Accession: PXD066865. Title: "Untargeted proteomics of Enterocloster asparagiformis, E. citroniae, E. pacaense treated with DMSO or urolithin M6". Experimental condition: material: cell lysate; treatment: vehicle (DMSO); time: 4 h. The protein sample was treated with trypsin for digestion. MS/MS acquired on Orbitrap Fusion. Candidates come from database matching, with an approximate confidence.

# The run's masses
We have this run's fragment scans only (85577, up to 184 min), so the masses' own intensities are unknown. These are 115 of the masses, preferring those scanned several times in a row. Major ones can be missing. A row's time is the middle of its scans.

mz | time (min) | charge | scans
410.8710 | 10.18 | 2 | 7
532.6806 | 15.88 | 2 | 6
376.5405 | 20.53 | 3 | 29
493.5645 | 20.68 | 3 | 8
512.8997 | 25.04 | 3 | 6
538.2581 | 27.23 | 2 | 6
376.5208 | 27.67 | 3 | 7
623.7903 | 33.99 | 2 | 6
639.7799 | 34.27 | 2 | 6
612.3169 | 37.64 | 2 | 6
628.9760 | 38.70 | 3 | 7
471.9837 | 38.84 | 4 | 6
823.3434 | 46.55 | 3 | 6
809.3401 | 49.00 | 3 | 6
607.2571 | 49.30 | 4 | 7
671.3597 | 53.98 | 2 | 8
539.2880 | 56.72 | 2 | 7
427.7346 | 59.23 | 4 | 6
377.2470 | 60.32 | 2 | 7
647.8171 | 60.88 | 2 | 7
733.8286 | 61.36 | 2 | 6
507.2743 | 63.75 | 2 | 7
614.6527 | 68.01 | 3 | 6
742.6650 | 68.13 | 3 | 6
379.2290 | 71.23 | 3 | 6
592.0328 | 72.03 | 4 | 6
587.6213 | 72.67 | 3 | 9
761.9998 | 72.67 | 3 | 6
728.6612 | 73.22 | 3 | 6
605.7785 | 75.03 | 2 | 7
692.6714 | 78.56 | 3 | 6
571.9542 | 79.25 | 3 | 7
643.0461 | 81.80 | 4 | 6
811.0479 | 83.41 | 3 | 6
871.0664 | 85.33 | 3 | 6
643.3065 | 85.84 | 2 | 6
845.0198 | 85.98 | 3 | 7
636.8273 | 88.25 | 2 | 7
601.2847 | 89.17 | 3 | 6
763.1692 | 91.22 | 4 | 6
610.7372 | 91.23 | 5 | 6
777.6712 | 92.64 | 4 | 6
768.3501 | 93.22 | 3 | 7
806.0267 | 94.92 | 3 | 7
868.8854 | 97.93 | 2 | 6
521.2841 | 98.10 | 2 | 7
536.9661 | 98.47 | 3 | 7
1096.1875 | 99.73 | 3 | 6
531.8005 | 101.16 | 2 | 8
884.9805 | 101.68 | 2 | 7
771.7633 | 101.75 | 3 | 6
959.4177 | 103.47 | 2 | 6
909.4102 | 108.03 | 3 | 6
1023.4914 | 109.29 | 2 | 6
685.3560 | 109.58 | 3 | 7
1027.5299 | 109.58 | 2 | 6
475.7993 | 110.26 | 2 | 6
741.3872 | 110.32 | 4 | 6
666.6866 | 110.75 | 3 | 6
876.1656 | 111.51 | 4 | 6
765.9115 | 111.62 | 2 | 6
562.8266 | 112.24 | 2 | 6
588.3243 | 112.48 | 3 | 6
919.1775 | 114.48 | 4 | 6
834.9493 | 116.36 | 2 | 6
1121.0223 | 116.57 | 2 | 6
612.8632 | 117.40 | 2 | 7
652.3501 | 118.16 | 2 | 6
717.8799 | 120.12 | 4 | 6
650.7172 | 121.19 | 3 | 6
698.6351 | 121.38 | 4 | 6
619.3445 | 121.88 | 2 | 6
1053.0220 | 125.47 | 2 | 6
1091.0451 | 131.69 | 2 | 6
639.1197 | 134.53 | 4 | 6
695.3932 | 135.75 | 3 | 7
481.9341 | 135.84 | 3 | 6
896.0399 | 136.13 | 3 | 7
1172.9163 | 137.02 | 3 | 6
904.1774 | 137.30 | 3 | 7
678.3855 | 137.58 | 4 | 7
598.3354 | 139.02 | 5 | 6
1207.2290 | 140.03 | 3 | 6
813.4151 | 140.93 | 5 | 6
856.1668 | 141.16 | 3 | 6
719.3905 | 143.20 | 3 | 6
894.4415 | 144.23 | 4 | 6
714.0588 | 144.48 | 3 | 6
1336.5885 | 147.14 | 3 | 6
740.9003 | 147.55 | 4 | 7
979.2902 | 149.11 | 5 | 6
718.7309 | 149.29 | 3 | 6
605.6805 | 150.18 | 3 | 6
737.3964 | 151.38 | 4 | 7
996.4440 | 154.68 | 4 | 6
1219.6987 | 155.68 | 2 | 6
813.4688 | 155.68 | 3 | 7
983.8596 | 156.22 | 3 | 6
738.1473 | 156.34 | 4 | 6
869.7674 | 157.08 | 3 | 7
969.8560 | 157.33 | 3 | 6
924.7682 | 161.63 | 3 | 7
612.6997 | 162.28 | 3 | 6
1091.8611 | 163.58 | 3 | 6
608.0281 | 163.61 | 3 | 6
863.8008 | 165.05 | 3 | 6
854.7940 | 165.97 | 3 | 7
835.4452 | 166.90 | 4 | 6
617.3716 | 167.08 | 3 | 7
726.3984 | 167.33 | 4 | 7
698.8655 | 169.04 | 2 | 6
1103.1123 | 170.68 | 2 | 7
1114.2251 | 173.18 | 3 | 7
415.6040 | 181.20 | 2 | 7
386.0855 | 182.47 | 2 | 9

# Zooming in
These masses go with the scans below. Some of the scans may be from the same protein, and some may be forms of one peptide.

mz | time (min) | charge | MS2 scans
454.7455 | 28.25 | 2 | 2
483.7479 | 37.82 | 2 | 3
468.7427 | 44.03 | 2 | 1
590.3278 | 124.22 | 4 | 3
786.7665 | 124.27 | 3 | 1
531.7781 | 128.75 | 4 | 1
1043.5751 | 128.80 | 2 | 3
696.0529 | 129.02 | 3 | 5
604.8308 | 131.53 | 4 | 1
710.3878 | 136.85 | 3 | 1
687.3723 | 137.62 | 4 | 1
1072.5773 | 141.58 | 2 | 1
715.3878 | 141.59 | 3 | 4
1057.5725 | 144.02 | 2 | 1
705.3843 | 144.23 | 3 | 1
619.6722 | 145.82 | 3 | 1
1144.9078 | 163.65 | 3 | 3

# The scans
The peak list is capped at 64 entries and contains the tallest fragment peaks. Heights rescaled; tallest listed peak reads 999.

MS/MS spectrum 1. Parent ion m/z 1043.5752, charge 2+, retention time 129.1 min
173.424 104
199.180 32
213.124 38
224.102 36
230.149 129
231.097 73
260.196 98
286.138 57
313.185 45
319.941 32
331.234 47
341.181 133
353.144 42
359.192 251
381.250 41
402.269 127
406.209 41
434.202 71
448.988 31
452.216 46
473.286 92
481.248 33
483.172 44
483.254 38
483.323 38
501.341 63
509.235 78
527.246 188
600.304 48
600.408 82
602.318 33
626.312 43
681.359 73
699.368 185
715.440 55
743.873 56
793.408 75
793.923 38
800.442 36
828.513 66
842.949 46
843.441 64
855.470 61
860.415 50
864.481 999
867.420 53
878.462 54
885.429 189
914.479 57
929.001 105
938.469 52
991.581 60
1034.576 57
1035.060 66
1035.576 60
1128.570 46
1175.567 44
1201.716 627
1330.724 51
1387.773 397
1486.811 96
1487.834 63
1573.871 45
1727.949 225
Likeliest peptide: TKEPGSVGEPLYLDVVAALK
Match confidence: 0.99
Not ruled out: none
From: Pyruvate:ferredoxin (Flavodoxin) oxidoreductase (nifJ, A0ABV1D9L2, Enterocloster hominis)
Peaks accounted for: 213.124 b2-NH3, 230.149 b2, 260.196 y2, 286.138 internal VGE, 331.234 y3, 341.181 b3-H2O, 359.192 b3, 402.269 y4, 501.341 y5, 527.246 internal PGSVGE, 600.304 b6, 600.408 y6, 602.318 internal PLYLD, 681.359 b7-H2O, 699.368 b7, 715.440 y7, 743.873 b14²⁺, 793.408 b15²⁺, 828.513 y8, 842.949 b16²⁺, 855.470 y17-H2O²⁺, 864.481 y17²⁺, 867.420 b9-H2O, 878.462 b17²⁺, 885.429 b9, 929.001 y18²⁺, 991.581 y9, 1034.576 p-H2O²⁺, 1035.060 p-NH3²⁺, 1201.716 y11, 1387.773 y13, 1573.871 y15, 1727.949 y17

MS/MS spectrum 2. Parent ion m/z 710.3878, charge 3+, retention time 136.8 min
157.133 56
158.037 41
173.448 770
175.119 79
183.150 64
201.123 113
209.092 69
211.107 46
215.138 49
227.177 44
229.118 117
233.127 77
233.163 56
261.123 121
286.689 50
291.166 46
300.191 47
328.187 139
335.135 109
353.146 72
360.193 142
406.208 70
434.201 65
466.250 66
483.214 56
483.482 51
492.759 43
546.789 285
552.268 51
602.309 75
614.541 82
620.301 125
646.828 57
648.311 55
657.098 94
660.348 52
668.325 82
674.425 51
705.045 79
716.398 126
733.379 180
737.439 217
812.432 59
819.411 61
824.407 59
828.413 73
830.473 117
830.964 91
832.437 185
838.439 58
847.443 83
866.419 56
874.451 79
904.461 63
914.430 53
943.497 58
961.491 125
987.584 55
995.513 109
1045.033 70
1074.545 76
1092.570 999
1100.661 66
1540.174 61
Likeliest peptide: EPGSVGEPLYLDVVAALKGSK
Match confidence: 0.90
Not ruled out: none
From: Pyruvate:ferredoxin (Flavodoxin) oxidoreductase (nifJ, A0ABV1D9L2, Enterocloster hominis)
Peaks accounted for: 209.092 b2-H2O, 291.166 y3, 353.146 b4-H2O, 674.425 y7, 737.439 y14²⁺, 830.473 y16²⁺, 866.419 b9, 987.584 y10, 1100.661 y11

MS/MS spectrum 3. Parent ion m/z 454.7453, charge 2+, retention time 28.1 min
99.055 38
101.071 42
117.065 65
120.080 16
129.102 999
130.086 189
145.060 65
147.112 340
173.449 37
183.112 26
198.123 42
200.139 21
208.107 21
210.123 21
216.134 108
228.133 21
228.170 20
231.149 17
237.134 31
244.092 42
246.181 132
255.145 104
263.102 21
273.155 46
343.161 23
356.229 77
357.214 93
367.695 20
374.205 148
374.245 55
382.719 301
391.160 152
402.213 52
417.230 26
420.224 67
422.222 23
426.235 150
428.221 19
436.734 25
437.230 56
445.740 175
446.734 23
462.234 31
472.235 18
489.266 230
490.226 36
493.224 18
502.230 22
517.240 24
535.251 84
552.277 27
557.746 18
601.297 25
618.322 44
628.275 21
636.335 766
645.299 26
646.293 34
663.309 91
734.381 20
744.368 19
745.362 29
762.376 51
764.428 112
Likeliest peptide: GSKFDQVK
Match confidence: 0.99
Not ruled out: none
From: Pyruvate:ferredoxin (Flavodoxin) oxidoreductase (nifJ, A0ABV1D9L2, Enterocloster hominis)
Peaks accounted for: 101.071 Q immonium, 117.065 a2, 120.080 F immonium, 129.102 y1-H2O, 130.086 y1-NH3, 145.060 b2, 147.112 y1, 198.123 internal SK-H2O, 200.139 internal QV-CO, 216.134 internal SK, 228.133 internal QV, 228.170 y2-H2O, 244.092 internal DQ, 246.181 y2, 255.145 b3-H2O, 263.102 internal FD, 273.155 b3, 343.161 internal DQV, 356.229 y3-H2O, 357.214 y3-NH3, 374.205 y6-NH3²⁺, 382.719 y6²⁺, 391.160 internal FDQ, 402.213 b4-H2O, 417.230 y7-H2O²⁺, 420.224 b4, 426.235 y7²⁺, 445.740 p-H2O²⁺, 472.235 y4-NH3, 489.266 y4, 490.226 internal FDQV, 517.240 b5-H2O, 535.251 b5, 618.322 y5-H2O, 636.335 y5, 645.299 b6-H2O, 663.309 b6, 734.381 a7, 744.368 b7-H2O, 762.376 b7, 764.428 y6

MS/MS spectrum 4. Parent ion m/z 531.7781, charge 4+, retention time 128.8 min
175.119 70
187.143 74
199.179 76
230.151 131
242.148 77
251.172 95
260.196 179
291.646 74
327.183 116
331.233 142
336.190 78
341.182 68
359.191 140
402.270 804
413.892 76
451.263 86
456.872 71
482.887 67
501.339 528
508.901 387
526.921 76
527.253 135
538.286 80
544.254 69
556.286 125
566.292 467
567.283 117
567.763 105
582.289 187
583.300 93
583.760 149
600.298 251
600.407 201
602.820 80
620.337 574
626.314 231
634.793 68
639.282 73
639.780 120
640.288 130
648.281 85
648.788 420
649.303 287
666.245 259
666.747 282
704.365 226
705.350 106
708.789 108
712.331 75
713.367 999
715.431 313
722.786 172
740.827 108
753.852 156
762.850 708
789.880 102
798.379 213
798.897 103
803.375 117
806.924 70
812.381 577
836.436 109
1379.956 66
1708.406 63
Against scan 1, the neutral mass is about 37.95 Da heavier. Recurring here: scan 1's b3, b6, y2, y3, y4, y5, y6 and y7. Shifted by that mass, divided by the ion's charge: that scan's b14²⁺ to 762.850, b15²⁺ to 812.381.
Likeliest peptide: TKEPGSVGEPLYLDVVAALK with a calcium ion in place of two protons (+37.947 Da); the site is not settled
Match confidence: 0.90
Not ruled out: none
From: Pyruvate:ferredoxin (Flavodoxin) oxidoreductase (nifJ, A0ABV1D9L2, Enterocloster hominis)
Peaks accounted for: 230.151 b2, 242.148 internal VAA, 251.172 y5²⁺, 260.196 y2, 291.646 b6-H2O²⁺, 331.233 y3, 341.182 b3-H2O, 359.191 b3, 402.270 y4, 501.339 y5, 582.289 b6-H2O, 600.298 b6, 600.407 y6, 639.780 b12-H2O²⁺, 648.788 b12²⁺, 704.365 y13-H2O²⁺, 713.367 y13²⁺, 715.431 y7, 762.850 b14²⁺, 803.375 b15-H2O²⁺, 812.381 b15²⁺

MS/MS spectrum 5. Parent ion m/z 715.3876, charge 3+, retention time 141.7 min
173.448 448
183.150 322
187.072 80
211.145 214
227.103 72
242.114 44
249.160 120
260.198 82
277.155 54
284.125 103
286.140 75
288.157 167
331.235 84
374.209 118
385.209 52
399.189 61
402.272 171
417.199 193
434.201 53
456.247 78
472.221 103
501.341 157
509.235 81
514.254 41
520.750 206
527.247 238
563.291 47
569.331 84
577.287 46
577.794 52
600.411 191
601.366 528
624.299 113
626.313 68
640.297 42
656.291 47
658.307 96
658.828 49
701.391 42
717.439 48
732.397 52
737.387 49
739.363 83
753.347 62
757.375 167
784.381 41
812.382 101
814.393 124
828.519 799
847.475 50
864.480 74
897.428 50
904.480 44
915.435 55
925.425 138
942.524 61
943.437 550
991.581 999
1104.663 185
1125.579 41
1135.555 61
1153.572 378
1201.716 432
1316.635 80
Compared with scan 1, the neutral mass is about 58.01 Da heavier. Shared peaks include scan 1's y3, y4, y5, y6, y8, y9, y11 and y17²⁺. Shifted by that mass: scan 1's b2 to 288.157, b3 to 417.199, b6 to 658.307, b7 to 757.375, b9 to 943.437.
Likeliest peptide: TK[+58.0055]EPGSVGEPLYLDVVAALK
Match confidence: 0.75
Not ruled out: other, probability 0.25
From: Pyruvate:ferredoxin (Flavodoxin) oxidoreductase (nifJ, A0ABV1D9L2, Enterocloster hominis), if the peptide is right
Peaks accounted for: 183.150 internal PL-CO, 187.072 internal GE, 211.145 internal PL, 227.103 internal EP, 242.114 internal PGS, 249.160 internal LY-CO, 260.198 y2, 277.155 internal LY, 284.125 internal EPG, 286.140 b5²⁺, 288.157 b2, 331.235 y3, 374.209 internal PLY, 385.209 internal DVVA, 399.189 b3-H2O, 402.272 y4, 417.199 b3, 472.221 b9²⁺, 501.341 y5, 514.254 b4, 520.750 b10²⁺, 527.247 internal PGSVGE, 577.287 b11²⁺, 577.794 b11²⁺ 13C, 600.411 y6, 601.366 y11²⁺, 640.297 b6-H2O, 658.307 b6, 658.828 b12²⁺, 701.391 internal PLYLDV, 739.363 b7-H2O, 757.375 b7, 814.393 b8, 828.519 y8, 864.480 y17²⁺, 925.425 b9-H2O, 943.437 b9, 991.581 y9, 1104.663 y10, 1125.579 a11, 1135.555 b11-H2O, 1153.572 b11, 1201.716 y11, 1316.635 b12

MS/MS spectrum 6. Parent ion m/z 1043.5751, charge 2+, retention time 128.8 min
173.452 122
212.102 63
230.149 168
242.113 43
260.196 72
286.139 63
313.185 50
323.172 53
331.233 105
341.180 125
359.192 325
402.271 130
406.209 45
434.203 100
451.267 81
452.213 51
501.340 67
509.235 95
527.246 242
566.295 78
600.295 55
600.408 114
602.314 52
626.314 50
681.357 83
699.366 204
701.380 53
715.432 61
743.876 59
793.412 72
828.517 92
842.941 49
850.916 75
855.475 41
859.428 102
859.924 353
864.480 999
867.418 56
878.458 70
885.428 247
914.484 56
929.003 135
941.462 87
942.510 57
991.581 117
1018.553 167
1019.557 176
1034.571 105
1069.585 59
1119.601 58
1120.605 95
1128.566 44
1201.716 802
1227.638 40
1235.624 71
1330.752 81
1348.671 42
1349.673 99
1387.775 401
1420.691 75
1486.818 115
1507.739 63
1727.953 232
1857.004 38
The same precursor as scan 1 and at about the same time. Shared peaks include that scan's y7, y8, y9, y11, y13, y17, y17²⁺ and y18²⁺.
Likeliest peptide: TKEPGSVGEPLYLDVVAALK
Match confidence: 0.99
Not ruled out: none
From: Pyruvate:ferredoxin (Flavodoxin) oxidoreductase (nifJ, A0ABV1D9L2, Enterocloster hominis)
Peaks accounted for: 230.149 b2, 242.113 internal PGS, 260.196 y2, 286.139 internal VGE, 331.233 y3, 341.180 b3-H2O, 359.192 b3, 402.271 y4, 501.340 y5, 527.246 internal PGSVGE, 600.295 b6, 600.408 y6, 602.314 internal PLYLD, 681.357 b7-H2O, 699.366 b7, 715.432 y7, 743.876 b14²⁺, 793.412 b15²⁺, 828.517 y8, 842.941 b16²⁺, 855.475 y17-H2O²⁺, 864.480 y17²⁺, 867.418 b9-H2O, 878.458 b17²⁺, 885.428 b9, 929.003 y18²⁺, 991.581 y9, 1034.571 p-H2O²⁺, 1201.716 y11, 1330.752 y12, 1387.775 y13, 1727.953 y17, 1857.004 y18

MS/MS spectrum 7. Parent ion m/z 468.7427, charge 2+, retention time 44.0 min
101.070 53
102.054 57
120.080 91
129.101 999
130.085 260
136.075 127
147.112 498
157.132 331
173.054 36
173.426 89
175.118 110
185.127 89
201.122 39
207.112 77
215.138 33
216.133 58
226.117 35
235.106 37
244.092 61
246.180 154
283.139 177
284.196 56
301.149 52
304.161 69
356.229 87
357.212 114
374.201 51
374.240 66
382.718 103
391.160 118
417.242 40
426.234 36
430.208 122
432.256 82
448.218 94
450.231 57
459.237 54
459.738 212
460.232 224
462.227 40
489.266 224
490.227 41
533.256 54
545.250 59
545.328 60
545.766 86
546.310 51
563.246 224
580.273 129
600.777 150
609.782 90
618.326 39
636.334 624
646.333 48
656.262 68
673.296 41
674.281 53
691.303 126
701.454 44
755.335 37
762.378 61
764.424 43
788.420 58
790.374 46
Relative to scan 3, this peptide measures about 27.99 Da heavier. Shared peaks include scan 3's y1, y2, y4, y5, y6, y6²⁺ and y7²⁺. Moved by the same mass: that scan's b2 to 173.054, b3 to 301.149, b4 to 448.218, b5 to 563.246, b6 to 691.303.
Likeliest peptide: [+27.9949]-GSKFDQVK
Match confidence: 0.90
Not ruled out: none
From: Pyruvate:ferredoxin (Flavodoxin) oxidoreductase (nifJ, A0ABV1D9L2, Enterocloster hominis)
Peaks accounted for: 101.070 Q immonium, 120.080 F immonium, 129.101 y1-H2O, 130.085 y1-NH3, 147.112 y1, 173.054 b2, 216.133 internal SK, 244.092 internal DQ, 246.180 y2, 283.139 b3-H2O, 301.149 b3, 356.229 y3-H2O, 357.212 y3-NH3, 374.201 y6-NH3²⁺, 374.240 y3, 382.718 y6²⁺, 391.160 internal FDQ, 426.234 y7²⁺, 430.208 b4-H2O, 448.218 b4, 459.738 p-H2O²⁺, 460.232 p-NH3²⁺, 489.266 y4, 490.227 internal FDQV, 563.246 b5, 618.326 y5-H2O, 636.334 y5, 673.296 b6-H2O, 674.281 b6-NH3, 691.303 b6, 762.378 a7, 764.424 y6, 790.374 b7

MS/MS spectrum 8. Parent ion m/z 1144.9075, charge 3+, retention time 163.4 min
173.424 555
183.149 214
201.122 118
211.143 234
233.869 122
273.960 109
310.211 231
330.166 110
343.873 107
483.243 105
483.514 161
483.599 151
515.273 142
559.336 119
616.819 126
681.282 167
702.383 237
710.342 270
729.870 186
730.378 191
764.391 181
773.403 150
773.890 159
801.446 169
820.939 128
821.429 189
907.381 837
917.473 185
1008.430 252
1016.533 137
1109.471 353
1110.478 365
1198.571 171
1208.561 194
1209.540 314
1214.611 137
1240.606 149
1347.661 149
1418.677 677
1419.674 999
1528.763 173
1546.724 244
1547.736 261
Likeliest peptide: SPFTVGIVDDVTNLSLEVGAPLVTTPEGTTNC[+58.0055]K
Match confidence: 0.90
Not ruled out: none
From: Pyruvate:ferredoxin (Flavodoxin) oxidoreductase (nifJ, A0ABV1D9L2, Enterocloster hominis)
Peaks accounted for: 310.211 internal PLV, 330.166 internal SLE, 681.282 y6, 702.383 b7, 773.890 y15²⁺, 801.446 b8, 907.381 y8, 1008.430 y9, 1109.471 y10, 1110.478 y10 13C, 1208.561 y11, 1418.677 y13, 1419.674 y13 13C, 1528.763 b15-NH3, 1546.724 y15, 1547.736 y15 13C

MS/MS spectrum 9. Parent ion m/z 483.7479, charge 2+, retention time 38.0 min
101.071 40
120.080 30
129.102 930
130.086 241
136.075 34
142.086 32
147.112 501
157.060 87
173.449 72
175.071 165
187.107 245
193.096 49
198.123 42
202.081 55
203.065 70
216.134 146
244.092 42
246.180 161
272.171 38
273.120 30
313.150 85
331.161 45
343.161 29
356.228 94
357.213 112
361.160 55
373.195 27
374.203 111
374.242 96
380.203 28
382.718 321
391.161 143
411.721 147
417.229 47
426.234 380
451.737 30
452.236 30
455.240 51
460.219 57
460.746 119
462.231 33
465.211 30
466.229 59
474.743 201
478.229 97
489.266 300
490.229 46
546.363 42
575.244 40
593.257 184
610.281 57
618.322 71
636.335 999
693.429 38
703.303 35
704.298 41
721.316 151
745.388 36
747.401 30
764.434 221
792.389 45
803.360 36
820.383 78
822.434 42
Likeliest peptide: GSK[+58.0055]FDQVK
Match confidence: 0.45
Not ruled out: other, probability 0.55
From: Pyruvate:ferredoxin (Flavodoxin) oxidoreductase (nifJ, A0ABV1D9L2, Enterocloster hominis), if the peptide is right
Peaks accounted for: 101.071 Q immonium, 120.080 F immonium, 129.102 y1-H2O, 130.086 y1-NH3, 147.112 y1, 244.092 internal DQ, 246.180 y2, 313.150 b3-H2O, 331.161 b3, 343.161 internal DQV, 356.228 y3-H2O, 357.213 y3-NH3, 361.160 b6²⁺, 374.242 y3, 391.161 internal FDQ, 411.721 y6²⁺, 455.240 y7²⁺, 460.219 b4-H2O, 474.743 p-H2O²⁺, 478.229 b4, 489.266 y4, 490.229 internal FDQV, 575.244 b5-H2O, 593.257 b5, 618.322 y5-H2O, 636.335 y5, 703.303 b6-H2O, 721.316 b6, 792.389 a7, 803.360 b7-NH3, 820.383 b7, 822.434 y6

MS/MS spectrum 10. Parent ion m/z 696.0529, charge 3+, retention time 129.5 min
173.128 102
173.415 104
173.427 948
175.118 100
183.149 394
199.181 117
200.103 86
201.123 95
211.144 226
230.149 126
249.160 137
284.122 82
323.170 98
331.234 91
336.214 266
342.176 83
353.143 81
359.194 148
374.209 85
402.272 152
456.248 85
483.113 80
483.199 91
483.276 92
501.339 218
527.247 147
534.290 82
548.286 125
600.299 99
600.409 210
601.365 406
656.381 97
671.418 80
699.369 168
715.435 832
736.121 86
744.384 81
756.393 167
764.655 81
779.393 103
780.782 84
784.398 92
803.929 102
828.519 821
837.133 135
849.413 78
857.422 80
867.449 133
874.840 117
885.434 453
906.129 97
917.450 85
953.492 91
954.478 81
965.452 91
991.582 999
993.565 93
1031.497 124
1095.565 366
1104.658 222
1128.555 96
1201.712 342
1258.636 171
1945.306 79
Same neutral mass as scan 1, at another charge and at about the same time. Recurring here: that scan's y3, y4, y5, y6, y7, y8, y9 and y11.
Likeliest peptide: TKEPGSVGEPLYLDVVAALK
Match confidence: 0.99
Not ruled out: none
From: Pyruvate:ferredoxin (Flavodoxin) oxidoreductase (nifJ, A0ABV1D9L2, Enterocloster hominis)
Peaks accounted for: 183.149 internal PL-CO, 211.144 internal PL, 230.149 b2, 284.122 internal EPG, 331.234 y3, 359.194 b3, 374.209 internal PLY, 402.272 y4, 456.248 b4, 501.339 y5, 527.247 internal PGSVGE, 548.286 b11²⁺, 600.299 b6, 600.409 y6, 601.365 y11²⁺, 699.369 b7, 715.435 y7, 756.393 b8, 784.398 b15-H2O²⁺, 828.519 y8, 885.434 b9, 965.452 b10-NH3, 991.582 y9, 1095.565 b11, 1104.658 y10, 1201.712 y11, 1258.636 b12

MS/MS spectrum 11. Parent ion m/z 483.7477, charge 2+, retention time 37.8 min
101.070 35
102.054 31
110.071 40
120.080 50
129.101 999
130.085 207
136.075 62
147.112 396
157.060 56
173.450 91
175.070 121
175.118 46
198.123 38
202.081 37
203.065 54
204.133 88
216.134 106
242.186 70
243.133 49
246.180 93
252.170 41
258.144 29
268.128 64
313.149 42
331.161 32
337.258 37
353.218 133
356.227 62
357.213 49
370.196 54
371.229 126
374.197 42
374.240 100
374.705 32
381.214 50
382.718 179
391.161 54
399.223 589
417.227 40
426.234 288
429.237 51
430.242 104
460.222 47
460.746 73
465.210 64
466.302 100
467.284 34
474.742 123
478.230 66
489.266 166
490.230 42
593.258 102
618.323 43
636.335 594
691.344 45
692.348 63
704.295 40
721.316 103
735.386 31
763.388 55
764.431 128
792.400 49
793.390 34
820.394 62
Likeliest peptide: none found

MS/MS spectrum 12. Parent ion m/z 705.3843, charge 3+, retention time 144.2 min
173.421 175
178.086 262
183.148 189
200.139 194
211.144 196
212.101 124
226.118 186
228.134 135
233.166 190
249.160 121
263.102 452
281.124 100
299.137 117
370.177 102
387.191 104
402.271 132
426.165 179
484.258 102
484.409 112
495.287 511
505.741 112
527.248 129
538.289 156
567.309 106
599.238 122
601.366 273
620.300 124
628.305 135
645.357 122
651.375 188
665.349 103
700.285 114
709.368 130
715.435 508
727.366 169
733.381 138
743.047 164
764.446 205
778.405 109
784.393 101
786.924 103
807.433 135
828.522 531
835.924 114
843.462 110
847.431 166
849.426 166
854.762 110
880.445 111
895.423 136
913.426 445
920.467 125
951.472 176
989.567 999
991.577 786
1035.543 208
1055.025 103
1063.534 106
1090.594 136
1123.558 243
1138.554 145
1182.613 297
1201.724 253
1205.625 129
Likeliest peptide: [+27.9949]-TKEPGSVGEPLYLDVVAALK
Match confidence: 0.45
Not ruled out: T[+27.9949]KEPGSVGEPLYLDVVAALK, probability 0.30; TKEPGS[+27.9949]VGEPLYLDVVAALK, probability 0.05; other, probability 0.20
From: Pyruvate:ferredoxin (Flavodoxin) oxidoreductase (nifJ, A0ABV1D9L2, Enterocloster hominis), if the peptide is right
Peaks accounted for under the best match: 387.191 b3, 402.271 y4, 505.741 b10²⁺, 527.248 internal PGSVGE, 601.366 y11²⁺, 628.305 b6, 715.435 y7, 727.366 b7, 784.393 b8, 807.433 y16-NH3²⁺, 828.522 y8, 895.423 b9-H2O, 913.426 b9, 991.577 y9, 1123.558 b11, 1201.724 y11

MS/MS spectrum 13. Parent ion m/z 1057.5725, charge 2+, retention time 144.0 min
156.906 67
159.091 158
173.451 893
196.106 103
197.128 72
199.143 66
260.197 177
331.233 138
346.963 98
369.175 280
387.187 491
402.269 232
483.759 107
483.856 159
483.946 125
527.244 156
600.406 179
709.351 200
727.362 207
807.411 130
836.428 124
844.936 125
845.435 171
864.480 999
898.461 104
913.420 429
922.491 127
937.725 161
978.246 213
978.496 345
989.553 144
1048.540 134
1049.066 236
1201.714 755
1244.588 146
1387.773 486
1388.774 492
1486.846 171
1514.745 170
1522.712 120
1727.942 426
Likeliest peptide: [+27.9949]-TKEPGSVGEPLYLDVVAALK
Match confidence: 0.30
Not ruled out: T[+27.9949]KEPGSVGEPLYLDVVAALK, probability 0.05; other, probability 0.65
From: Pyruvate:ferredoxin (Flavodoxin) oxidoreductase (nifJ, A0ABV1D9L2, Enterocloster hominis), if the peptide is right
Peaks accounted for under the best match: 199.143 internal VV, 260.197 y2, 331.233 y3, 369.175 b3-H2O, 387.187 b3, 402.269 y4, 527.244 internal PGSVGE, 600.406 y6, 709.351 b7-H2O, 727.362 b7, 807.411 b15²⁺, 864.480 y17²⁺, 913.420 b9, 1049.066 p-NH3²⁺, 1201.714 y11, 1387.773 y13, 1388.774 y13 13C, 1486.846 y14, 1514.745 b14, 1727.942 y17

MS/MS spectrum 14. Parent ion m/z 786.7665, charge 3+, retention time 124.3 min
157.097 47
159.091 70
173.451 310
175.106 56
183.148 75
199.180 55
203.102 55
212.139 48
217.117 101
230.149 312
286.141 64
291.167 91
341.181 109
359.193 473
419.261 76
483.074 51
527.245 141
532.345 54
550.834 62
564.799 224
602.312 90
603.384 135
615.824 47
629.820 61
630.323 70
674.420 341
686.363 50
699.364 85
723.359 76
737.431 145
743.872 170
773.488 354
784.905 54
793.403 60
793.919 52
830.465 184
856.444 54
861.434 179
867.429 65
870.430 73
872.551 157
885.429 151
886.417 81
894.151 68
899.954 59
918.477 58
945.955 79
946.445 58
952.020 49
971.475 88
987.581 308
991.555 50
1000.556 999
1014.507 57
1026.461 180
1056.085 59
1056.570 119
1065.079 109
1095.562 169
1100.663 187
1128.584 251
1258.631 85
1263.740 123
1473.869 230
Compared with scan 2, this peptide measures about 229.14 Da heavier. Shared peaks include scan 2's y3, y7, y10, y11, y14²⁺ and y16²⁺. Moved by the same mass: scan 2's b9 to 1095.562 (b11 here).
Likeliest peptide: TKEPGSVGEPLYLDVVAALKGSK
Match confidence: 0.99
Not ruled out: none
From: Pyruvate:ferredoxin (Flavodoxin) oxidoreductase (nifJ, A0ABV1D9L2, Enterocloster hominis)
Peaks accounted for: 157.097 internal VG, 212.139 b2-H2O, 217.117 y2-NH3, 230.149 b2, 286.141 internal VGE, 291.167 y3, 341.181 b3-H2O, 359.193 b3, 419.261 y4, 527.245 internal PGSVGE, 532.345 y5, 550.834 y11²⁺, 603.384 y6, 629.820 b12²⁺, 630.323 b12²⁺ 13C, 674.420 y7, 686.363 b13²⁺, 699.364 b7, 737.431 y14²⁺, 743.872 b14²⁺, 773.488 y8, 784.905 b15-NH3²⁺, 793.403 b15²⁺, 830.465 y16²⁺, 867.429 b9-H2O, 872.551 y9, 885.429 b9, 952.020 y19²⁺, 987.581 y10, 991.555 y20-H2O²⁺, 1000.556 y20²⁺, 1056.085 y21-H2O²⁺, 1056.570 y21-NH3²⁺, 1065.079 y21²⁺, 1095.562 b11, 1100.663 y11, 1258.631 b12, 1263.740 y12, 1473.869 y14

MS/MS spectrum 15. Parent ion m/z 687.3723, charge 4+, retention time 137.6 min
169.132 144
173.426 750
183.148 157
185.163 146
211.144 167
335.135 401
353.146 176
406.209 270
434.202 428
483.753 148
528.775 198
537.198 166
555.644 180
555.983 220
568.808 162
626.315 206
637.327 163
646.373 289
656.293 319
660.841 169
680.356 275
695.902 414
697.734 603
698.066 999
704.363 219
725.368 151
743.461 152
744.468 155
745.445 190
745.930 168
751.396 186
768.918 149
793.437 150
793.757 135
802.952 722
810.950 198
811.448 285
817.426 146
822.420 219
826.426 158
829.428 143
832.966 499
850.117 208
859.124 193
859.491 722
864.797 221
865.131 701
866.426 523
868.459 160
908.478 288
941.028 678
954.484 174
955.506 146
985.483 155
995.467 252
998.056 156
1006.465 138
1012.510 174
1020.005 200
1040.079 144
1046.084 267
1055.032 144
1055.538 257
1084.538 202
Relative to scan 2, the neutral mass is about 617.32 Da heavier. The peaks in common include scan 2's b9. Moved by the same mass, divided by the ion's charge: scan 2's y3 to 908.478 (y8 here), y14²⁺ to 1046.084 (y19²⁺ here).
Likeliest peptide: EPGSVGEPLYLDVVAALKGSKFDQVK
Match confidence: 0.90
Not ruled out: none
From: Pyruvate:ferredoxin (Flavodoxin) oxidoreductase (nifJ, A0ABV1D9L2, Enterocloster hominis)
Peaks accounted for: 353.146 b4-H2O, 646.373 y12²⁺, 656.293 b7, 695.902 y13²⁺, 697.734 y19³⁺, 698.066 y19³⁺ 13C, 745.445 y14²⁺, 802.952 y15²⁺, 859.491 y16²⁺, 866.426 b9, 908.478 y8, 941.028 y17²⁺, 1046.084 y19²⁺

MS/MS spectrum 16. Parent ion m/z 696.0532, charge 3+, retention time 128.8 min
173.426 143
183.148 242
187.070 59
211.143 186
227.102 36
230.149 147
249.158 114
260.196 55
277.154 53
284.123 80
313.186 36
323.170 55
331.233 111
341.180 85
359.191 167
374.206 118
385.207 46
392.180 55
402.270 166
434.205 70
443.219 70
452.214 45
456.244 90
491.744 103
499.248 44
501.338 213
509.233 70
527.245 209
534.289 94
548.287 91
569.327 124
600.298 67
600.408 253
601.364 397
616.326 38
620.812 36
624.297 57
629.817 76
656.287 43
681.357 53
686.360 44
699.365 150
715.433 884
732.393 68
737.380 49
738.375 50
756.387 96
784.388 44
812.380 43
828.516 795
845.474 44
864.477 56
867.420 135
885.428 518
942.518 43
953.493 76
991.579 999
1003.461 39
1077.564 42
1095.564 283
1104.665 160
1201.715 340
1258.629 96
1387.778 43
Same precursor as scan 10. Recurring here: that scan's y5, y6, y7, y8, y9, y10, y11 and y11²⁺.
Likeliest peptide: TKEPGSVGEPLYLDVVAALK
Match confidence: 0.99
Not ruled out: none
From: Pyruvate:ferredoxin (Flavodoxin) oxidoreductase (nifJ, A0ABV1D9L2, Enterocloster hominis)
Peaks accounted for: 183.148 internal PL-CO, 187.070 internal GE, 211.143 internal PL, 227.102 internal EP, 230.149 b2, 249.158 internal LY-CO, 260.196 y2, 277.154 internal LY, 284.123 internal EPG, 331.233 y3, 341.180 b3-H2O, 359.191 b3, 374.206 internal PLY, 385.207 internal DVVA, 392.180 internal YLD, 402.270 y4, 443.219 b9²⁺, 456.244 b4, 491.744 b10²⁺, 501.338 y5, 527.245 internal PGSVGE, 548.287 b11²⁺, 600.298 b6, 600.408 y6, 601.364 y11²⁺, 620.812 b12-H2O²⁺, 629.817 b12²⁺, 681.357 b7-H2O, 686.360 b13²⁺, 699.365 b7, 715.433 y7, 738.375 b8-H2O, 756.387 b8, 828.516 y8, 864.477 y17²⁺, 867.420 b9-H2O, 885.428 b9, 991.579 y9, 1077.564 b11-H2O, 1095.564 b11, 1104.665 y10, 1201.715 y11, 1258.629 b12, 1387.778 y13

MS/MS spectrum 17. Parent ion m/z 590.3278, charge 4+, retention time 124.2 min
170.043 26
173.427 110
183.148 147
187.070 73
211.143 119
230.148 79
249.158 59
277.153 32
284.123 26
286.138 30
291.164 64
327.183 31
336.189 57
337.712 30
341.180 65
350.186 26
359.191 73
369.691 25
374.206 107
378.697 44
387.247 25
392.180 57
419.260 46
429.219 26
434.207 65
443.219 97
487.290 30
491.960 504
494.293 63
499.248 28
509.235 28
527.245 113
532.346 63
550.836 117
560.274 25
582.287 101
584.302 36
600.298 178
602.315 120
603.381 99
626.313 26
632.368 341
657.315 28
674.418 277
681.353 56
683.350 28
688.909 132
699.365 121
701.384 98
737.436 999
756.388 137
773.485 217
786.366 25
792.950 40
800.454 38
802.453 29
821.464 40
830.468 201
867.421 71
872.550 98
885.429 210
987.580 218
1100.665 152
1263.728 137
The same neutral mass as scan 14, at another charge and at about the same time. Shared peaks include that scan's y8, y9, y10, y11, y11²⁺, y12, y14²⁺ and y16²⁺.
Likeliest peptide: TKEPGSVGEPLYLDVVAALKGSK
Match confidence: 0.99
Not ruled out: none
From: Pyruvate:ferredoxin (Flavodoxin) oxidoreductase (nifJ, A0ABV1D9L2, Enterocloster hominis)
Peaks accounted for: 183.148 internal PL-CO, 187.070 internal GE, 211.143 internal PL, 230.148 b2, 249.158 internal LY-CO, 277.153 internal LY, 284.123 internal EPG, 286.138 internal VGE, 291.164 y3, 337.712 y7²⁺, 341.180 b3-H2O, 350.186 b7²⁺, 359.191 b3, 369.691 b8-H2O²⁺, 374.206 internal PLY, 378.697 b8²⁺, 387.247 y8²⁺, 392.180 internal YLD, 419.260 y4, 443.219 b9²⁺, 487.290 internal PLYL, 491.960 y14³⁺, 494.293 y10²⁺, 527.245 internal PGSVGE, 532.346 y5, 550.836 y11²⁺, 582.287 b6-H2O, 600.298 b6, 602.315 internal PLYLD, 603.381 y6, 632.368 y12²⁺, 674.418 y7, 681.353 b7-H2O, 688.909 y13²⁺, 699.365 b7, 701.384 internal PLYLDV, 737.436 y14²⁺, 756.388 b8, 773.485 y8, 792.950 y15-H2O²⁺, 821.464 y16-H2O²⁺, 830.468 y16²⁺, 867.421 b9-H2O, 872.550 y9, 885.429 b9, 987.580 y10, 1100.665 y11, 1263.728 y12

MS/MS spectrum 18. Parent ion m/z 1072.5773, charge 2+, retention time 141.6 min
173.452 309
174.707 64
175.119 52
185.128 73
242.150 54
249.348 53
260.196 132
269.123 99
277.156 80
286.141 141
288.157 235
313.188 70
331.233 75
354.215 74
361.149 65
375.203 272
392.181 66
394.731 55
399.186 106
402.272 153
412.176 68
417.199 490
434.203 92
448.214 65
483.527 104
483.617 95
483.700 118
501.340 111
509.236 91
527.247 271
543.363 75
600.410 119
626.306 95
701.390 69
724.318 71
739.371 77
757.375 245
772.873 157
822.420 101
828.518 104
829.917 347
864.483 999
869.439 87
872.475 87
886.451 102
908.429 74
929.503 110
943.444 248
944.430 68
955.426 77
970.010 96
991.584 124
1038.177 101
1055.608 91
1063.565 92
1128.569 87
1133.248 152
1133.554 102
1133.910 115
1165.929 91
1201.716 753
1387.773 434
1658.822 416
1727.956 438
Against scan 16, this peptide measures about 58.00 Da heavier. Recurring here: that scan's y4, y5, y6, y8, y9, y11, y13 and y17²⁺. Moved by the same mass: scan 16's b2 to 288.157, b3 to 417.199, b7 to 757.375, b9 to 943.444.
Likeliest peptide: TK[+58.0055]EPGSVGEPLYLDVVAALK
Match confidence: 0.75
Not ruled out: other, probability 0.25
From: Pyruvate:ferredoxin (Flavodoxin) oxidoreductase (nifJ, A0ABV1D9L2, Enterocloster hominis), if the peptide is right
Peaks accounted for: 185.128 internal AL, 242.150 internal VAA, 260.196 y2, 277.156 internal LY, 286.141 internal VGE, 288.157 b2, 331.233 y3, 392.181 internal YLD, 399.186 b3-H2O, 402.272 y4, 417.199 b3, 501.340 y5, 527.247 internal PGSVGE, 600.410 y6, 701.390 internal PLYLDV, 739.371 b7-H2O, 757.375 b7, 772.873 b14²⁺, 822.420 b15²⁺, 828.518 y8, 864.483 y17²⁺, 943.444 b9, 991.584 y9, 1063.565 p-H2O²⁺, 1201.716 y11, 1387.773 y13, 1727.956 y17

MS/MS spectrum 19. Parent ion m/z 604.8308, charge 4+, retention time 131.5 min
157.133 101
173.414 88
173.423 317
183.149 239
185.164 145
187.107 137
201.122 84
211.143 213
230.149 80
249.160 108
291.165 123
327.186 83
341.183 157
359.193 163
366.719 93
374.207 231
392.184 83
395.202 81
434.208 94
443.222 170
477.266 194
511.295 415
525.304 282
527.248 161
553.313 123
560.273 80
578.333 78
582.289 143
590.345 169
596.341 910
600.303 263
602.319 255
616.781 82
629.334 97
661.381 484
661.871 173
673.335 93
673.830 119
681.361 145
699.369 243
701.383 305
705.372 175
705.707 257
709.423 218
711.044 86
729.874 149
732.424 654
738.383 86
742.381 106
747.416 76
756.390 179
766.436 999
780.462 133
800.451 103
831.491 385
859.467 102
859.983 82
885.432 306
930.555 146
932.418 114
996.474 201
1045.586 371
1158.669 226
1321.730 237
Compared with scan 17, this peptide measures about 58.01 Da heavier. Recurring here: scan 17's b2, b3, b6, b7, b8, b9, b9²⁺ and y3. Shifted by that mass, divided by the ion's charge: scan 17's y4 to 477.266, y5 to 590.345, y6 to 661.381, y7 to 732.424, y7²⁺ to 366.719.
Likeliest peptide: TKEPGSVGEPLYLDVVAALK[+58.0055]GSK
Match confidence: 0.70
Not ruled out: other, probability 0.30
From: Pyruvate:ferredoxin (Flavodoxin) oxidoreductase (nifJ, A0ABV1D9L2, Enterocloster hominis), if the peptide is right
Peaks accounted for: 183.149 internal PL-CO, 187.107 internal SV, 211.143 internal PL, 230.149 b2, 291.165 y3, 341.183 b3-H2O, 359.193 b3, 366.719 y7²⁺, 374.207 internal PLY, 392.184 internal YLD, 434.208 b9-H2O²⁺, 443.222 b9²⁺, 477.266 y4, 511.295 y14³⁺, 527.248 internal PGSVGE, 582.289 b6-H2O, 590.345 y5, 600.303 b6, 602.319 internal PLYLD, 661.381 y6, 681.361 b7-H2O, 699.369 b7, 701.383 internal PLYLDV, 732.424 y7, 738.383 b8-H2O, 756.390 b8, 766.436 y14²⁺, 831.491 y8, 859.467 y16²⁺, 885.432 b9, 930.555 y9, 1045.586 y10, 1158.669 y11, 1321.730 y12

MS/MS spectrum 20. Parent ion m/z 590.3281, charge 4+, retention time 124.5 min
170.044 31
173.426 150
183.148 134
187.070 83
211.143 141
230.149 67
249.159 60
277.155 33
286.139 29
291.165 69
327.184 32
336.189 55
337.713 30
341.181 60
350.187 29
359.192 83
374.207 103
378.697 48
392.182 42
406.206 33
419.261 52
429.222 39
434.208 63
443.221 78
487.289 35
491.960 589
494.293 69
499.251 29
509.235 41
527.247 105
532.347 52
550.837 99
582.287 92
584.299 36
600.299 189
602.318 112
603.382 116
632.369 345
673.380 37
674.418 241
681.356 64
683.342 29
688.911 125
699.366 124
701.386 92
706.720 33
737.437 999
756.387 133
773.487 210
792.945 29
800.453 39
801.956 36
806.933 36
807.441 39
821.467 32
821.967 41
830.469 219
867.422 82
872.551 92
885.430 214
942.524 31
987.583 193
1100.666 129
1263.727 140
The same precursor as scan 17 and at about the same time. Recurring here: scan 17's y11, y11²⁺, y12, y12²⁺, y13²⁺, y14²⁺, y14³⁺ and y16²⁺.
Likeliest peptide: TKEPGSVGEPLYLDVVAALKGSK
Match confidence: 0.99
Not ruled out: none
From: Pyruvate:ferredoxin (Flavodoxin) oxidoreductase (nifJ, A0ABV1D9L2, Enterocloster hominis)
Peaks accounted for: 183.148 internal PL-CO, 187.070 internal GE, 211.143 internal PL, 230.149 b2, 249.159 internal LY-CO, 277.155 internal LY, 286.139 internal VGE, 291.165 y3, 337.713 y7²⁺, 341.181 b3-H2O, 350.187 b7²⁺, 359.192 b3, 374.207 internal PLY, 378.697 b8²⁺, 392.182 internal YLD, 419.261 y4, 443.221 b9²⁺, 487.289 internal PLYL, 491.960 y14³⁺, 494.293 y10²⁺, 527.247 internal PGSVGE, 532.347 y5, 550.837 y11²⁺, 582.287 b6-H2O, 600.299 b6, 602.318 internal PLYLD, 603.382 y6, 632.369 y12²⁺, 674.418 y7, 681.356 b7-H2O, 688.911 y13²⁺, 699.366 b7, 701.386 internal PLYLDV, 737.437 y14²⁺, 756.387 b8, 773.487 y8, 792.945 y15-H2O²⁺, 801.956 y15²⁺, 821.467 y16-H2O²⁺, 821.967 y16-H2O²⁺ 13C, 830.469 y16²⁺, 867.422 b9-H2O, 872.551 y9, 885.430 b9, 987.583 y10, 1100.666 y11, 1263.727 y12

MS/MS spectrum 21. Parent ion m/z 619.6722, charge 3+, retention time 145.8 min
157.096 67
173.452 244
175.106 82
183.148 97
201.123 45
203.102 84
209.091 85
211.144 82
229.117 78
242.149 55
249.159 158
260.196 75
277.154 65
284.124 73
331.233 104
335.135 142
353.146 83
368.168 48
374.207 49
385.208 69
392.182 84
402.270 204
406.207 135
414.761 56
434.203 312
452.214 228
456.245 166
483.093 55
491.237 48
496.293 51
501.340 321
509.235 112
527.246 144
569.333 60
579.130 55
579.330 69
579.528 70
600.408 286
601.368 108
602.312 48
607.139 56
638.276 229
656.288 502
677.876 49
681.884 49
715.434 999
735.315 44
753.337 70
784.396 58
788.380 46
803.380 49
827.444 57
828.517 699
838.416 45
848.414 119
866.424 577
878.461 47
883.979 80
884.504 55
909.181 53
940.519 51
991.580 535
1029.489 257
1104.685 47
Relative to scan 6, the neutral mass is about 229.14 Da lighter. The peaks in common include that scan's y2, y3, y4, y5, y6, y7, y8 and y9. Moved by the same mass: scan 6's b9 to 656.288 (b7 here).
Likeliest peptide: EPGSVGEPLYLDVVAALK
Match confidence: 0.99
Not ruled out: none
From: Pyruvate:ferredoxin (Flavodoxin) oxidoreductase (nifJ, A0ABV1D9L2, Enterocloster hominis)
Peaks accounted for: 157.096 internal VG, 183.148 internal PL-CO, 201.123 internal LD-CO, 209.091 b2-H2O, 211.144 internal PL, 229.117 internal LD, 242.149 internal VAA, 249.159 internal LY-CO, 260.196 y2, 277.154 internal LY, 284.124 b3, 331.233 y3, 353.146 b4-H2O, 374.207 internal PLY, 385.208 internal DVVA, 392.182 internal YLD, 402.270 y4, 414.761 y8²⁺, 452.214 b5-H2O, 496.293 y9²⁺, 501.340 y5, 509.235 b6-H2O, 527.246 b6, 600.408 y6, 601.368 y11²⁺, 638.276 b7-H2O, 656.288 b7, 715.434 y7, 753.337 b8, 828.517 y8, 848.414 b9-H2O, 866.424 b9, 991.580 y9, 1029.489 b10

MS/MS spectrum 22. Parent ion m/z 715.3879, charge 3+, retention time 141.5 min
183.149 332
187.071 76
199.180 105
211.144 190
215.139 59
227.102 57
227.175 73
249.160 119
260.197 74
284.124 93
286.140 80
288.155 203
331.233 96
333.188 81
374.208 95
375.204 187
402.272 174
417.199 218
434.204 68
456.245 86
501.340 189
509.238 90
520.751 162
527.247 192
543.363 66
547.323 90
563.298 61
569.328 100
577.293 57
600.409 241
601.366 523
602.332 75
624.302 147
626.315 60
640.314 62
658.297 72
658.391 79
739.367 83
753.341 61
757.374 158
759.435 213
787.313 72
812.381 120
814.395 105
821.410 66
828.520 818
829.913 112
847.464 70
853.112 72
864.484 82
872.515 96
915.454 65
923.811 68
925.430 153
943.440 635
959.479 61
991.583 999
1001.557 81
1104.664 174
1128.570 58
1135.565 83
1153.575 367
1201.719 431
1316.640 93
Relative to scan 16, this peptide measures about 58.00 Da heavier. The peaks in common include scan 16's y5, y6, y8, y9, y10, y11, y11²⁺ and y17²⁺. Shifted by that mass: that scan's b2 to 288.155, b3 to 417.199, b7 to 757.374, b8 to 814.395, b9 to 943.440.
Likeliest peptide: TK[+58.0055]EPGSVGEPLYLDVVAALK
Match confidence: 0.75
Not ruled out: other, probability 0.25
From: Pyruvate:ferredoxin (Flavodoxin) oxidoreductase (nifJ, A0ABV1D9L2, Enterocloster hominis), if the peptide is right
Peaks accounted for: 183.149 internal PL-CO, 187.071 internal GE, 211.144 internal PL, 227.102 internal EP, 260.197 y2, 284.124 internal EPG, 286.140 b5²⁺, 288.155 b2, 331.233 y3, 374.208 internal PLY, 402.272 y4, 417.199 b3, 501.340 y5, 520.751 b10²⁺, 527.247 internal PGSVGE, 577.293 b11²⁺, 600.409 y6, 601.366 y11²⁺, 739.367 b7-H2O, 757.374 b7, 814.395 b8, 828.520 y8, 864.484 y17²⁺, 925.430 b9-H2O, 943.440 b9, 991.583 y9, 1104.664 y10, 1135.565 b11-H2O, 1153.575 b11, 1201.719 y11, 1316.640 b12

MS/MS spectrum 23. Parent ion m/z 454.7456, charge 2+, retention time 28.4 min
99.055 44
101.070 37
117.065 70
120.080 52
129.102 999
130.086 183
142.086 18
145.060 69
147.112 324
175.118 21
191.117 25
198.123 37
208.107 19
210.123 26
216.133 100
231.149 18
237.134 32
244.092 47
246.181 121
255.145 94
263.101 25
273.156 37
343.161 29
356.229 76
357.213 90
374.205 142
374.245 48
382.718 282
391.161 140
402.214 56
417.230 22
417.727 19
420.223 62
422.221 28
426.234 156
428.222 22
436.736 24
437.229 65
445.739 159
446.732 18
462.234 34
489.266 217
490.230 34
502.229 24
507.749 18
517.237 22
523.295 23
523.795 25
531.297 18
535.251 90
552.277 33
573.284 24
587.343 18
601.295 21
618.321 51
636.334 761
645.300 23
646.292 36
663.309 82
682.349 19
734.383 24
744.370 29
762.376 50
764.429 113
Same precursor as scan 3 and at about the same time. Recurring here: that scan's b7, y1, y2, y4, y5, y6, y6²⁺ and y7²⁺.
Likeliest peptide: GSKFDQVK
Match confidence: 0.99
Not ruled out: none
From: Pyruvate:ferredoxin (Flavodoxin) oxidoreductase (nifJ, A0ABV1D9L2, Enterocloster hominis)
Peaks accounted for: 101.070 Q immonium, 117.065 a2, 120.080 F immonium, 129.102 y1-H2O, 130.086 y1-NH3, 145.060 b2, 147.112 y1, 198.123 internal SK-H2O, 216.133 internal SK, 244.092 internal DQ, 246.181 y2, 255.145 b3-H2O, 263.101 internal FD, 273.156 b3, 343.161 internal DQV, 356.229 y3-H2O, 357.213 y3-NH3, 374.205 y6-NH3²⁺, 382.718 y6²⁺, 391.161 internal FDQ, 402.214 b4-H2O, 417.230 y7-H2O²⁺, 420.223 b4, 426.234 y7²⁺, 445.739 p-H2O²⁺, 489.266 y4, 490.230 internal FDQV, 517.237 b5-H2O, 535.251 b5, 618.321 y5-H2O, 636.334 y5, 645.300 b6-H2O, 663.309 b6, 734.383 a7, 744.370 b7-H2O, 762.376 b7, 764.429 y6

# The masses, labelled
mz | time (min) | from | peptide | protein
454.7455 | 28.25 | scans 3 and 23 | GSKFDQVK | nifJ
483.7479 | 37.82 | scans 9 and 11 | GSK[+58.0055]FDQVK (only a guess) | nifJ, if the peptide is right
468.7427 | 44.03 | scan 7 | [+27.9949]-GSKFDQVK | nifJ
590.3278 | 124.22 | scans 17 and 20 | TKEPGSVGEPLYLDVVAALKGSK | nifJ
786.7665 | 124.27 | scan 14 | TKEPGSVGEPLYLDVVAALKGSK | nifJ
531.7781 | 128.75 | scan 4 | TKEPGSVGEPLYLDVVAALK with a calcium ion in place of two protons (+37.947 Da); the site is not settled | nifJ
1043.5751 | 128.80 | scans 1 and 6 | TKEPGSVGEPLYLDVVAALK | nifJ
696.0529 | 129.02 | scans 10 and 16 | TKEPGSVGEPLYLDVVAALK | nifJ
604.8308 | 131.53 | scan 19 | TKEPGSVGEPLYLDVVAALK[+58.0055]GSK (uncertain) | nifJ, if the peptide is right
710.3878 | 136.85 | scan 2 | EPGSVGEPLYLDVVAALKGSK | nifJ
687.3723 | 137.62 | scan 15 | EPGSVGEPLYLDVVAALKGSKFDQVK | nifJ
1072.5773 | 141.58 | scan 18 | TK[+58.0055]EPGSVGEPLYLDVVAALK (uncertain) | nifJ, if the peptide is right
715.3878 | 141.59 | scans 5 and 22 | TK[+58.0055]EPGSVGEPLYLDVVAALK (uncertain) | nifJ, if the peptide is right
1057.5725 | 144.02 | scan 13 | [+27.9949]-TKEPGSVGEPLYLDVVAALK (only a guess) | nifJ, if the peptide is right
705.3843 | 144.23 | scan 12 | [+27.9949]-TKEPGSVGEPLYLDVVAALK (only a guess) | nifJ, if the peptide is right
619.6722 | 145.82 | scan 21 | EPGSVGEPLYLDVVAALK | nifJ
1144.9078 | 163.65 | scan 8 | SPFTVGIVDDVTNLSLEVGAPLVTTPEGTTNC[+58.0055]K | nifJ

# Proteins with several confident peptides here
- Scans 1, 2, 3, 4, 6, 7, 8, 10, 14, 15, 16, 17, 20, 21 and 23: 7 peptides of Pyruvate:ferredoxin (Flavodoxin) oxidoreductase (nifJ, A0ABV1D9L2, Enterocloster hominis). These scans cover residues 330-357 and 385-417 of its 936 residues. Scans 5, 9, 12, 13, 18, 19 and 22 may belong here too.